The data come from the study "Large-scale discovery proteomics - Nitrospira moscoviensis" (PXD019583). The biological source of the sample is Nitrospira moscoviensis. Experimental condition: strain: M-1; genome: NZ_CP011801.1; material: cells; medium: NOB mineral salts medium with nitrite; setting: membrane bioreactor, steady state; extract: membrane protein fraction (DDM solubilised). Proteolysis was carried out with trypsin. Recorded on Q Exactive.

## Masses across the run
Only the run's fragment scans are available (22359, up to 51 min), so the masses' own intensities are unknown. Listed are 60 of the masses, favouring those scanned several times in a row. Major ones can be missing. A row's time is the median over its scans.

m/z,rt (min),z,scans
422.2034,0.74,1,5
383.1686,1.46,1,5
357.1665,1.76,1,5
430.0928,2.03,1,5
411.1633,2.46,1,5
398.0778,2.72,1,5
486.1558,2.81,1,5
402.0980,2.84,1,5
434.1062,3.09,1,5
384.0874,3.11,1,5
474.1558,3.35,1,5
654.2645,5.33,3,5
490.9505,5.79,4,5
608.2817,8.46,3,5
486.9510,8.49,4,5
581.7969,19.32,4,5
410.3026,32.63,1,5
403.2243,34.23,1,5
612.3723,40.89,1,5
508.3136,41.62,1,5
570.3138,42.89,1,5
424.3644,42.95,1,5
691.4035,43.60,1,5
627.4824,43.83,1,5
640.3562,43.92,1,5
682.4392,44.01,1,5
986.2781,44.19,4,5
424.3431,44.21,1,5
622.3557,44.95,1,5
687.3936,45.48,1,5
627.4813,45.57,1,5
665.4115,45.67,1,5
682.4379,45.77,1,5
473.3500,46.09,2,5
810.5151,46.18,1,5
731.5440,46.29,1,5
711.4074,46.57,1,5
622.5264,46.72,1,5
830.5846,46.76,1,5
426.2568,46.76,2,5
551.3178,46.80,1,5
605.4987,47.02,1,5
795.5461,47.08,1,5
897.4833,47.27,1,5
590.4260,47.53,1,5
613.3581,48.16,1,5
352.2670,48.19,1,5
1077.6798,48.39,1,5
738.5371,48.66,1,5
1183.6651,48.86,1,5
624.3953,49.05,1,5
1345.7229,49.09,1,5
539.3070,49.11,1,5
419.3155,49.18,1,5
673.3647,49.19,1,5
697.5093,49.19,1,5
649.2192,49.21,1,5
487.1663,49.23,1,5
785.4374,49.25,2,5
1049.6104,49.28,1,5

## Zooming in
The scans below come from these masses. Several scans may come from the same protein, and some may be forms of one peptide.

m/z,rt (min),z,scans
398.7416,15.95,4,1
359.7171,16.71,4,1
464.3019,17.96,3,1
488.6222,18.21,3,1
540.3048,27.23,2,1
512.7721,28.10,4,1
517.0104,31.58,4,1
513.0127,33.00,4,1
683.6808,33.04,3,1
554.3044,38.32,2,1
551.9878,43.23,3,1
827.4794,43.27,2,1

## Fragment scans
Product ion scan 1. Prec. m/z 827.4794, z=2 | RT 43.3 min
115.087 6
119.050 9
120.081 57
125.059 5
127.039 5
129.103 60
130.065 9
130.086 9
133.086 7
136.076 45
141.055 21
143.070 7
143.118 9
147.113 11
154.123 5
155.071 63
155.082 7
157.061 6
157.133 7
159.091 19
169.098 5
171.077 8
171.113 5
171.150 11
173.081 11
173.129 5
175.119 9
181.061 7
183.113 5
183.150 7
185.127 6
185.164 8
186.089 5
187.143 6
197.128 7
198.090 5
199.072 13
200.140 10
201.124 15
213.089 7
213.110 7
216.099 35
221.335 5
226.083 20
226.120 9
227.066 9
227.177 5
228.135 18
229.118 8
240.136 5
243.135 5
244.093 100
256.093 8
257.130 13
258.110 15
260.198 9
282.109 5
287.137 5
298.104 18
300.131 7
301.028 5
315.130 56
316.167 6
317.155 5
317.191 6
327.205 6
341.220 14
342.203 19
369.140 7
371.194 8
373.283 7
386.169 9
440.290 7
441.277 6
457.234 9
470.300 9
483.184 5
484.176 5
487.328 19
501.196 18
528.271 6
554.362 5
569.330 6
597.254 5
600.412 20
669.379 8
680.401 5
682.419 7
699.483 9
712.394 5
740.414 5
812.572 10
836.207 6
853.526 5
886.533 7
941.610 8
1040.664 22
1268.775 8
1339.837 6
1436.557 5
Peak assignments:
147.11,y1 +K
260.20,y2 +L
373.28,y3 +L
487.33,y4 +N
600.41,y5 +L
699.48,y6 +V
812.57,y7 +L
941.61,y8 +E
1040.66,y9 +V
1268.78,y11 +DI
1339.84,y12 +A
244.09,b2 +NE
315.13,b3 +A
386.17,b4 +A
501.20,b5 +D
129.10,y1-H2O
130.09,y1-NH3
470.30,y4-NH3
226.08,b2-H2O
227.07,b2-NH3
298.10,b3-NH3
369.14,b4-NH3
483.18,b5-H2O
484.18,b5-NH3
597.25,b6-NH3
216.10,a2
287.14,a3
258.11,AAD internal
327.21,VLN internal
341.22,LNL internal
342.20,IVE internal
371.19,AADI internal
440.29,LVLN internal
457.23,DIVE internal
Top candidate: NEAADIVELVLNLLK
Certainty: 0.99
Alternative assignments: -
From: Integration host factor subunit alpha (ihfA, A0A0K2GJN3)

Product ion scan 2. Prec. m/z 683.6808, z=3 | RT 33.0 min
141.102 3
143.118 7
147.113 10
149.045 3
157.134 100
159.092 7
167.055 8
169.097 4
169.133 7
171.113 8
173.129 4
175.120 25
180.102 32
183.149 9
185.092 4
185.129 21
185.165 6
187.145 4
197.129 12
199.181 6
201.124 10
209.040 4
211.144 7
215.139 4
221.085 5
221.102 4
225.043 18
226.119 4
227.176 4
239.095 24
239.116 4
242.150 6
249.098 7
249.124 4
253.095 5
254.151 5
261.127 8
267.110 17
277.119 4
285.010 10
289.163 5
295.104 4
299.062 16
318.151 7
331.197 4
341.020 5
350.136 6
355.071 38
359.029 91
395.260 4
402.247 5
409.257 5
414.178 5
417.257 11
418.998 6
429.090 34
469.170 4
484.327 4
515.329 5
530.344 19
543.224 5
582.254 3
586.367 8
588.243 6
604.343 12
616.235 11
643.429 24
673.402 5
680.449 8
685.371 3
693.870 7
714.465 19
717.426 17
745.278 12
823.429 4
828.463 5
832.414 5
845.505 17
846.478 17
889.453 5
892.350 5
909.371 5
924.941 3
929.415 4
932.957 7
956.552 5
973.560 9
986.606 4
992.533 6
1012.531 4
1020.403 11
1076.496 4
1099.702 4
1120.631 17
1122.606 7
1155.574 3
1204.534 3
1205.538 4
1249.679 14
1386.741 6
Peak assignments:
147.11,y1 +K
417.26,y3 +NR
530.34,y4 +I
643.43,y5 +L
714.47,y6 +A
845.51,y7 +M
973.56,y8 +Q
1120.63,y9 +F
1249.68,y10 +E
1386.74,y11 +H
693.87,y11^2+
889.45,y14^2+ +DFE
932.96,y15^2+ +S
185.13,b2 +AI
929.42,b8
1204.53,b10 +FQ
956.55,y8-NH3
254.15,b3-H2O
157.13,a2
350.14,SDF internal
414.18,FEH internal
543.22,FEHE internal
1205.54,b10 iso1
Top candidate: AISDFEHEFQMALINRK
Certainty: 0.99
Alternative assignments: -
From: Phosphopantetheine adenylyltransferase (coaD, A0A0K2GC93)

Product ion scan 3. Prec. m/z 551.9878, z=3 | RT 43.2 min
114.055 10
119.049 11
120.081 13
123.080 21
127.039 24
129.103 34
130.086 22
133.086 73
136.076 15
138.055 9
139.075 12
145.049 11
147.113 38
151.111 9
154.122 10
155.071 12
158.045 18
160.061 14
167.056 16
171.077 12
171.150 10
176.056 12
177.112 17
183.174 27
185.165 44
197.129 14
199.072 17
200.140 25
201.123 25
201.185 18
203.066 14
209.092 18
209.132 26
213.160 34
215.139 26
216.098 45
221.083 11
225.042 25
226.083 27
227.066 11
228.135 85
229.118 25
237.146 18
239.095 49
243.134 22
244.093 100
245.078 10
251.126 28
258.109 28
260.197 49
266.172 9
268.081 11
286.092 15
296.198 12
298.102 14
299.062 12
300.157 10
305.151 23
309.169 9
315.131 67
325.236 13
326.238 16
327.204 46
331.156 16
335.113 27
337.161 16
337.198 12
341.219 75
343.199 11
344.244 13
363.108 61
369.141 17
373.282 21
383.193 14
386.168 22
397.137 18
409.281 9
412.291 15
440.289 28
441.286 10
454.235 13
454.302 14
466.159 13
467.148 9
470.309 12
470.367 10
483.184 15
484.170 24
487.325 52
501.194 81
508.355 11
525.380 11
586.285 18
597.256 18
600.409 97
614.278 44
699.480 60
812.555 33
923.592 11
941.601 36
The same neutral mass as scan 1, at another charge and at about the same time. The peaks in common include scan 1's y1, y2, y3, y4, y5, y6, y7 and y8.
Peak assignments:
147.11,y1 +K
260.20,y2 +L
373.28,y3 +L
487.33,y4 +N
600.41,y5 +L
699.48,y6 +V
812.56,y7 +L
941.60,y8 +E
244.09,b2 +NE
315.13,b3 +A
386.17,b4 +A
501.19,b5 +D
614.28,b6 +I
129.10,y1-H2O
130.09,y1-NH3
923.59,y8-H2O
226.08,b2-H2O
227.07,b2-NH3
298.10,b3-NH3
369.14,b4-NH3
483.18,b5-H2O
484.17,b5-NH3
597.26,b6-NH3
216.10,a2
586.29,a6
258.11,AAD internal
300.16,ADI internal
327.20,VLN internal
341.22,LNL internal
440.29,LVLN internal
454.30,LNLL internal
Top candidate: NEAADIVELVLNLLK
Certainty: 0.99
Alternative assignments: -
From: Integration host factor subunit alpha (ihfA, A0A0K2GJN3)

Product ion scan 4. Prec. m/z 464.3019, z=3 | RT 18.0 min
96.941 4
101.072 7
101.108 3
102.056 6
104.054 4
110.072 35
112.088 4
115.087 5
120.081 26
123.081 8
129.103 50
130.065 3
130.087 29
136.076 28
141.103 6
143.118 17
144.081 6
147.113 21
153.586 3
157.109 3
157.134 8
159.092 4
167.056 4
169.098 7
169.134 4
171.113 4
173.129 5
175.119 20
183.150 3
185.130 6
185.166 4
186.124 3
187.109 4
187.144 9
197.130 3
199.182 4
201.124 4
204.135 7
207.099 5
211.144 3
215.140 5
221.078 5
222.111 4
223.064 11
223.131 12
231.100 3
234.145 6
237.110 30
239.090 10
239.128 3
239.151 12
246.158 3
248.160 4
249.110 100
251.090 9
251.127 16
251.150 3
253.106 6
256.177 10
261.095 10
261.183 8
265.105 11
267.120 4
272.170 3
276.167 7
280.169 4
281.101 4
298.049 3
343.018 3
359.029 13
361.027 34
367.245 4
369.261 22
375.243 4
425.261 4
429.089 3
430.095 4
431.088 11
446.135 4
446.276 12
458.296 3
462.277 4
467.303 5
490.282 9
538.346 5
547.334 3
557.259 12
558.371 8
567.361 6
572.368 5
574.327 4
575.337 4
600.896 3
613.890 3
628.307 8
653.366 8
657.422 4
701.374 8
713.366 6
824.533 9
Peak assignments:
147.11,y1 +K
248.16,y2 +T
458.30,y4 +PL
824.53,y7 +PLR
256.18,b2 +VR
369.26,b3 +I
567.36,b5 +PT
467.30,b8^2+ +PLR
572.37,b10^2+ +PL
129.10,y1-H2O
130.09,y1-NH3
239.15,b2-NH3
613.89,b11-H2O^2+
101.11,imm K
112.09,imm R-NH3
Top candidate: VRIPTPLRPLTK
Certainty: 0.90
Alternative assignments: -
From: Molybdopterin synthase sulfur carrier subunit (NITMOv2_2400, A0A0K2GCY2)

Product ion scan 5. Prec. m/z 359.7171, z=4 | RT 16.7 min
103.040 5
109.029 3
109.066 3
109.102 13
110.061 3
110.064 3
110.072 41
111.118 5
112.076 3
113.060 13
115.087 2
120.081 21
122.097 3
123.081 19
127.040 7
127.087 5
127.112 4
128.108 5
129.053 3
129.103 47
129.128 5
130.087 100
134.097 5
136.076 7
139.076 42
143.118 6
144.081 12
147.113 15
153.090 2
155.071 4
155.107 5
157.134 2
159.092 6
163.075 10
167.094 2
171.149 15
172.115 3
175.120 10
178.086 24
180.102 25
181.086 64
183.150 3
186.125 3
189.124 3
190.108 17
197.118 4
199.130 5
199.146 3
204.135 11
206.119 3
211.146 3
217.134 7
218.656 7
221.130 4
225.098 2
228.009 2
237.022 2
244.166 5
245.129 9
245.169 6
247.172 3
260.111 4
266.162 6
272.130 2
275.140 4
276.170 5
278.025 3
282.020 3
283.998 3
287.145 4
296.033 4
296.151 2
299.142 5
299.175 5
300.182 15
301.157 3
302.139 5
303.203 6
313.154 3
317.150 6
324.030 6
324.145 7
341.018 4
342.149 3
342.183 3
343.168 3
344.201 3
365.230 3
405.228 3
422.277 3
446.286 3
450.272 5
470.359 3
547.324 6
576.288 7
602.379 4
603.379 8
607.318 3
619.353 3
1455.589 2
Peak assignments:
147.11,y1 +K
422.28,y3 +FK
619.35,y10^2+
199.15,b2 +VV
129.10,y1-H2O
130.09,y1-NH3
171.15,a2
120.08,imm F
Top candidate: VVTFRPSQVFKK
Certainty: 0.85
Alternative assignments: -
From: Integration host factor subunit alpha (ihfA, A0A0K2GJN3)

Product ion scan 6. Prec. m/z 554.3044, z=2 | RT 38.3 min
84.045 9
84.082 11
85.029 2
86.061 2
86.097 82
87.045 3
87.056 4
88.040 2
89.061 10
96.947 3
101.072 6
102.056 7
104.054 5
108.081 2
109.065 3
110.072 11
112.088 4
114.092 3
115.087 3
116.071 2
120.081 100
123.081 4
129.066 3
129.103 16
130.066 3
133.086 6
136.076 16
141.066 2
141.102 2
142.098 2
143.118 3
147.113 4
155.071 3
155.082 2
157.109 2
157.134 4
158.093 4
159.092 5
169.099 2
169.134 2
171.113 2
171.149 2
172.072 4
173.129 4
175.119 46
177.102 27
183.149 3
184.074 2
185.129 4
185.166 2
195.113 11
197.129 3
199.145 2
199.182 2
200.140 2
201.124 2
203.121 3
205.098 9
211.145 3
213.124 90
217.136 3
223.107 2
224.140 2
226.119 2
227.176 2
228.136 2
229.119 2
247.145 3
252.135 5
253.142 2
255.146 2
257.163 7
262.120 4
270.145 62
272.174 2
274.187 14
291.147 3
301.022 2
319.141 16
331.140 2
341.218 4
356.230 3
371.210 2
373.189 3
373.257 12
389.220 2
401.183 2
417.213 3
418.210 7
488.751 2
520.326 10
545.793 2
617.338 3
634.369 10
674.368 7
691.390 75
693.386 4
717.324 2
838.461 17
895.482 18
Peak assignments:
175.12,y1 +R
274.19,y2 +V
373.26,y3 +V
520.33,y4 +F
634.37,y5 +N
691.39,y6 +G
838.46,y7 +F
895.48,y8 +G
213.12,b2 +[Formyl]-IA
270.15,b3 +G
417.21,b4 +F
157.11,y1-H2O
158.09,y1-NH3
257.16,y2-NH3
356.23,y3-NH3
617.34,y5-NH3
674.37,y6-NH3
195.11,b2-H2O
252.14,b3-H2O
114.09,a1
185.13,a2
389.22,a4
545.79,p-NH3^2+
101.07,AG-CO internal
129.07,AG internal
171.15,VV-CO internal
172.07,GN internal
177.10,GF-CO internal
199.15,VV internal
205.10,GF internal
247.15,FV internal
262.12,NF internal
319.14,FGN internal
418.21,GNFV internal
86.10,imm L/I
87.06,imm N
112.09,imm R-NH3
120.08,imm F
Top candidate: [Formyl]-IAGFGNFVVR
Certainty: 0.85
Alternative assignments: -
From: Integration host factor subunit alpha (ihfA, A0A0K2GJN3)

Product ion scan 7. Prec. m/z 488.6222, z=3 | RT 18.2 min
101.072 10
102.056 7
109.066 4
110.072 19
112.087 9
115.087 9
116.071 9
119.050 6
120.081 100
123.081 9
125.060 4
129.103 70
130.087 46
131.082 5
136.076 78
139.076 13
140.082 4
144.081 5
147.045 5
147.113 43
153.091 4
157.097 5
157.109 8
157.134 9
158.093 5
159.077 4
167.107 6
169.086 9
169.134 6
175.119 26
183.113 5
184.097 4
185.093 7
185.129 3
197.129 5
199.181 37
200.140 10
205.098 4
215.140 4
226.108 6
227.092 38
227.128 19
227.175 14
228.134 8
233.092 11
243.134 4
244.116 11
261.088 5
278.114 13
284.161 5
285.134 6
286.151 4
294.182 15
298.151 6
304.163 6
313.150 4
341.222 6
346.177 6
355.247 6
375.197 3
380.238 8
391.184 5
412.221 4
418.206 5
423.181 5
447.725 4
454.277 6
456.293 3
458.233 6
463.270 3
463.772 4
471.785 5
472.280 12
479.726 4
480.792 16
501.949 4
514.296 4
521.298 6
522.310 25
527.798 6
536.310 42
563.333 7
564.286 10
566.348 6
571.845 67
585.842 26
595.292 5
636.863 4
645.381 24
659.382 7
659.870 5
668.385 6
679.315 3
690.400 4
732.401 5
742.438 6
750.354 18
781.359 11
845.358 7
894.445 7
Peak assignments:
147.11,y1 +K
294.18,y2 +F
197.13,y3^2+ +V
355.25,b3 +RVV
456.29,b4 +T
380.24,b6^2+ +FR
472.28,b8^2+ +PS
536.31,b9^2+ +Q
585.84,b10^2+ +V
659.38,b11^2+ +F
129.10,y1-H2O
130.09,y1-NH3
645.38,y11-H2O^2+
742.44,b6-NH3
463.27,b8-H2O^2+
463.77,b8-NH3^2+
527.80,b9-NH3^2+
313.15,PSQ internal
412.22,PSQV internal
101.07,imm Q
112.09,imm R-NH3
120.08,imm F
Top candidate: RVVTFRPSQVFK
Certainty: 0.99
Alternative assignments: -
From: Integration host factor subunit alpha (ihfA, A0A0K2GJN3)

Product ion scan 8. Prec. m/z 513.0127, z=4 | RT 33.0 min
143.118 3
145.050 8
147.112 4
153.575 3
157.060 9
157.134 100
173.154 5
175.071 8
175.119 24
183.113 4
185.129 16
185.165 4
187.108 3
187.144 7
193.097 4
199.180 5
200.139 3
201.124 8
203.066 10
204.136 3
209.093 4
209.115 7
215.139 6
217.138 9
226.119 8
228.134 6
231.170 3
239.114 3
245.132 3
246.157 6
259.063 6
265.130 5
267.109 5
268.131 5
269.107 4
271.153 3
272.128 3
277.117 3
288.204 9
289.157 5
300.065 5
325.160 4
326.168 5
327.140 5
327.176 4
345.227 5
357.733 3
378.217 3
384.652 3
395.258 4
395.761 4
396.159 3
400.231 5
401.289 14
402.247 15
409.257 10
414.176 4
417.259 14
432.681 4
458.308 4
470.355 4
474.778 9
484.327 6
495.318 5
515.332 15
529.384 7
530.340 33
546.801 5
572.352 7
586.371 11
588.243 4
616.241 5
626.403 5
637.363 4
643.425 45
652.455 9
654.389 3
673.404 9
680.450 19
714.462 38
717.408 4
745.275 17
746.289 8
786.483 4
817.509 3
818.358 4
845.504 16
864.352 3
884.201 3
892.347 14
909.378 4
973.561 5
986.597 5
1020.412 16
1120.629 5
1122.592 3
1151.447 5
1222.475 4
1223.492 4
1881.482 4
Same neutral mass as scan 2, at another charge and at about the same time. The peaks in common include that scan's y1, y3, y4, y5, y6, y7, y8 and y9.
Peak assignments:
147.11,y1 +K
417.26,y3 +NR
530.34,y4 +I
643.43,y5 +L
714.46,y6 +A
357.73,y6^2+
845.50,y7 +M
973.56,y8 +Q
1120.63,y9 +F
185.13,b2 +AI
400.23,y3-NH3
626.40,y5-NH3
157.13,a2
414.18,FEH internal
Top candidate: AISDFEHEFQMALINRK
Certainty: 0.99
Alternative assignments: -
From: Phosphopantetheine adenylyltransferase (coaD, A0A0K2GC93)

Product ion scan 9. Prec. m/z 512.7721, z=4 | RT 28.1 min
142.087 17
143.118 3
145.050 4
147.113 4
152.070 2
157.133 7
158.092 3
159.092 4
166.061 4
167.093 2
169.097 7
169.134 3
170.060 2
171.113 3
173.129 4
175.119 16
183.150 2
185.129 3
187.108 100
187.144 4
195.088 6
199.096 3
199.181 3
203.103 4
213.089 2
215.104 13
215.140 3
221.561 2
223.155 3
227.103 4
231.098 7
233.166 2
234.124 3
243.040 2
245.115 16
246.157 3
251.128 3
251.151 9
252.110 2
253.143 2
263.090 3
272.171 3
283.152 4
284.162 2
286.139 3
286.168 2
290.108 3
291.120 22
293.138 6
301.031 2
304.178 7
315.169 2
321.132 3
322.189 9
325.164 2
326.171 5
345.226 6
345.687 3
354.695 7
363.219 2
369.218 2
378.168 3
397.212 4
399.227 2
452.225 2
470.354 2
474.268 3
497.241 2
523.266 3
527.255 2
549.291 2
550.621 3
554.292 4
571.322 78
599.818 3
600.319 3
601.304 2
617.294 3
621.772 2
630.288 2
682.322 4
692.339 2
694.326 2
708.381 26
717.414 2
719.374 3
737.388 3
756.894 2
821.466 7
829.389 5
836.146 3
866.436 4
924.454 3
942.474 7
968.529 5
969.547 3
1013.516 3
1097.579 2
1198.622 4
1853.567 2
Peak assignments:
175.12,y1 +R
246.16,y2 +A
345.23,y3 +V
474.27,y4 +E
571.32,y5 +P
286.17,y5^2+
708.38,y6 +H
354.70,y6^2+
821.47,y7 +L
968.53,y8 +F
1097.58,y9 +E
549.29,y9^2+
1198.62,y10 +T
599.82,y10^2+
756.89,y14^2+
550.62,y15^3+ +H
215.10,b2 +DV
286.14,b3 +A
399.23,b4 +I
158.09,y1-NH3
554.29,y5-NH3
345.69,y6-H2O^2+
719.37,y13-H2O^2+
187.11,a2
143.12,VA-CO internal
157.13,AI-CO internal
167.09,HG-CO internal
171.11,VA internal
185.13,AI internal
187.14,LT-CO internal
195.09,HG internal
203.10,TE-CO internal
213.09,TE-H2O internal
215.14,LT internal
223.16,IH-CO internal
227.10,PE internal
231.10,TE internal
251.15,IH internal
252.11,HGG internal
315.17,GGSL internal
322.19,AIH internal
326.17,PEV internal
378.17,TEF internal
397.21,PEVA internal
600.32,y10^2+ iso1
Top candidate: DVAIHGGSLTEFLHPEVAR
Certainty: 0.99
Alternative assignments: -
From: Phosphopantetheine adenylyltransferase (coaD, A0A0K2GC93)

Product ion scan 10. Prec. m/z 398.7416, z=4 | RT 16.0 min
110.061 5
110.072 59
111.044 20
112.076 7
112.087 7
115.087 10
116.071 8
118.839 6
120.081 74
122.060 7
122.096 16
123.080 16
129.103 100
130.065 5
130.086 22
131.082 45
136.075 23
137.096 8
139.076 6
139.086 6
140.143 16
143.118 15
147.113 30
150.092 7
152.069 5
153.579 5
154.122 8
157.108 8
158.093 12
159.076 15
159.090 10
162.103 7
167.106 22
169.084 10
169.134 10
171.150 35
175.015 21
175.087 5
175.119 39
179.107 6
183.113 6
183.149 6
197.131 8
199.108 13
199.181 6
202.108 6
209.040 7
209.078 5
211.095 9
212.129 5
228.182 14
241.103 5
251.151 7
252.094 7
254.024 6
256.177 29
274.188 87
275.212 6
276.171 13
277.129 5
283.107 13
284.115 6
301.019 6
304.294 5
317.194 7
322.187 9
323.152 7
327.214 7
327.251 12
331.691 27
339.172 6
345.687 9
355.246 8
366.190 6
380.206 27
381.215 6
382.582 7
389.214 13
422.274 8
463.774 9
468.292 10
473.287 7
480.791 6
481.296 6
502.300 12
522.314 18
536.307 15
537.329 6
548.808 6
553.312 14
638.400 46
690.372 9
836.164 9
Compared with scan 7, the neutral mass is about 128.09 Da heavier. Shared peaks include that scan's b3, b9^2+ and y1. Shifted by that mass: that scan's y2 to 422.27 (y3 here).
Peak assignments:
147.11,y1 +K
275.21,y2 +K
422.27,y3 +F
256.18,b2 +RV
355.25,b3 +V
536.31,b9^2+
129.10,y1-H2O
130.09,y1-NH3
120.08,b2-NH3^2+
228.18,a2
327.25,a3
112.09,imm R-NH3
Top candidate: RVVTFRPSQVFKK
Certainty: 0.98
Alternative assignments: -
From: Integration host factor subunit alpha (ihfA, A0A0K2GJN3)

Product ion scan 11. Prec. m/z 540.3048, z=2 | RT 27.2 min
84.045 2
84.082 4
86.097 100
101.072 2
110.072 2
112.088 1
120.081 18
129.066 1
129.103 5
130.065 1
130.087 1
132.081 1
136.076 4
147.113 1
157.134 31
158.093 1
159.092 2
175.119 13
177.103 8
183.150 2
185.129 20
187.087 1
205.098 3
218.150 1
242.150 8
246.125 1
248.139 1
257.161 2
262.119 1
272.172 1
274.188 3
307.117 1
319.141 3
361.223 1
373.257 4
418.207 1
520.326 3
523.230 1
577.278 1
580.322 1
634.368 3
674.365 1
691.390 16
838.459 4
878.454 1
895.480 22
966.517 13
Relative to scan 6, the neutral mass is about 28.00 Da lighter. Shared peaks include that scan's y1, y2, y3, y4, y5, y6, y7 and y8. Moved by the same mass: that scan's b2 to 185.13, b3 to 242.15.
Peak assignments:
175.12,y1 +R
274.19,y2 +V
373.26,y3 +V
520.33,y4 +F
634.37,y5 +N
691.39,y6 +G
838.46,y7 +F
895.48,y8 +G
966.52,y9 +A
185.13,b2 +IA
242.15,b3 +G
158.09,y1-NH3
257.16,y2-NH3
674.37,y6-NH3
878.45,y8-NH3
157.13,a2
101.07,AG-CO internal
129.07,AG internal
177.10,GF-CO internal
205.10,GF internal
262.12,NF internal
319.14,FGN internal
418.21,GNFV internal
86.10,imm L/I
112.09,imm R-NH3
120.08,imm F
Top candidate: IAGFGNFVVR
Certainty: 0.99
Alternative assignments: -
From: Integration host factor subunit alpha (ihfA, A0A0K2GJN3)

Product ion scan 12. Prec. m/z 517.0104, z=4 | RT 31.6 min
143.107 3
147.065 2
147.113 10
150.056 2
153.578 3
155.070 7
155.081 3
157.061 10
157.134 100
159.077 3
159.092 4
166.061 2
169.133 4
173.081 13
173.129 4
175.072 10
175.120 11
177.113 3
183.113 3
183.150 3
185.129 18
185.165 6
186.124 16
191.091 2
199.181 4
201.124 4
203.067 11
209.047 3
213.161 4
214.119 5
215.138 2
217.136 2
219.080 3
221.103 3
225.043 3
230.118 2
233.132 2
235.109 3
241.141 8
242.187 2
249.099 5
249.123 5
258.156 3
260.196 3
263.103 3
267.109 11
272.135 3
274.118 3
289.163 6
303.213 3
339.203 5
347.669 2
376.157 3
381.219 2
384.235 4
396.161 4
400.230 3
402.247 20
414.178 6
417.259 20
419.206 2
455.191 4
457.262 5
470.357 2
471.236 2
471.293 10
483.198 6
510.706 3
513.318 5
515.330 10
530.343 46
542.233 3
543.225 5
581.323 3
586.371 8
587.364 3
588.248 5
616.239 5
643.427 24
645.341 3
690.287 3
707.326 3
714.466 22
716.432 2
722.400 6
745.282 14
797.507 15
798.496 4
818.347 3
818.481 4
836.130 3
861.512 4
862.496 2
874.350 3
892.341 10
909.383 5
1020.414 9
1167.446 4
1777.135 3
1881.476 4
Relative to scan 8, this peptide measures about 15.99 Da heavier. Shared peaks include that scan's b2, y1, y3, y4, y5 and y6.
Peak assignments:
147.11,y1 +K
303.21,y2 +R
417.26,y3 +N
530.34,y4 +I
643.43,y5 +L
714.47,y6 +A
185.13,b2 +AI
400.23,y3-NH3
513.32,y4-NH3
797.51,y7-CH4SO
157.13,a2
384.24,INR internal
414.18,FEH internal
543.23,FEHE internal
Top candidate: AISDFEHEFQM[Oxidation]ALINRK
Certainty: 0.99
Alternative assignments: -
From: Phosphopantetheine adenylyltransferase (coaD, A0A0K2GC93)

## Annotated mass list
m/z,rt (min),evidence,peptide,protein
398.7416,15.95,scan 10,RVVTFRPSQVFKK,ihfA
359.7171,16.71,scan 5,VVTFRPSQVFKK,ihfA
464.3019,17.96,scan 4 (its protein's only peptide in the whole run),VRIPTPLRPLTK,Molybdopterin synthase sulfur carrier subunit (A0A0K2GCY2) (rests on one peptide)
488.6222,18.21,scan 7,RVVTFRPSQVFK,ihfA
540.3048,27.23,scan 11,IAGFGNFVVR,ihfA
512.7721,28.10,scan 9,DVAIHGGSLTEFLHPEVAR,coaD
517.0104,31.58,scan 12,AISDFEHEFQM[Oxidation]ALINRK,coaD
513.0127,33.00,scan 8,AISDFEHEFQMALINRK,coaD
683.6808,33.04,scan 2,AISDFEHEFQMALINRK,coaD
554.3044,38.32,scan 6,[Formyl]-IAGFGNFVVR,ihfA
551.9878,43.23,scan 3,NEAADIVELVLNLLK,ihfA
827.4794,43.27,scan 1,NEAADIVELVLNLLK,ihfA

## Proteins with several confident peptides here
- Scans 1, 3, 5, 6, 7, 10 and 11: 5 peptides of Integration host factor subunit alpha (ihfA, A0A0K2GJN3). These scans cover residues 19-33, 44-53 and 75-87 of its 91 residues.
- Scans 2, 8, 9 and 12: 2 peptides of Phosphopantetheine adenylyltransferase (coaD, A0A0K2GC93). These scans cover residues 91-107 and 133-151 of its 162 residues.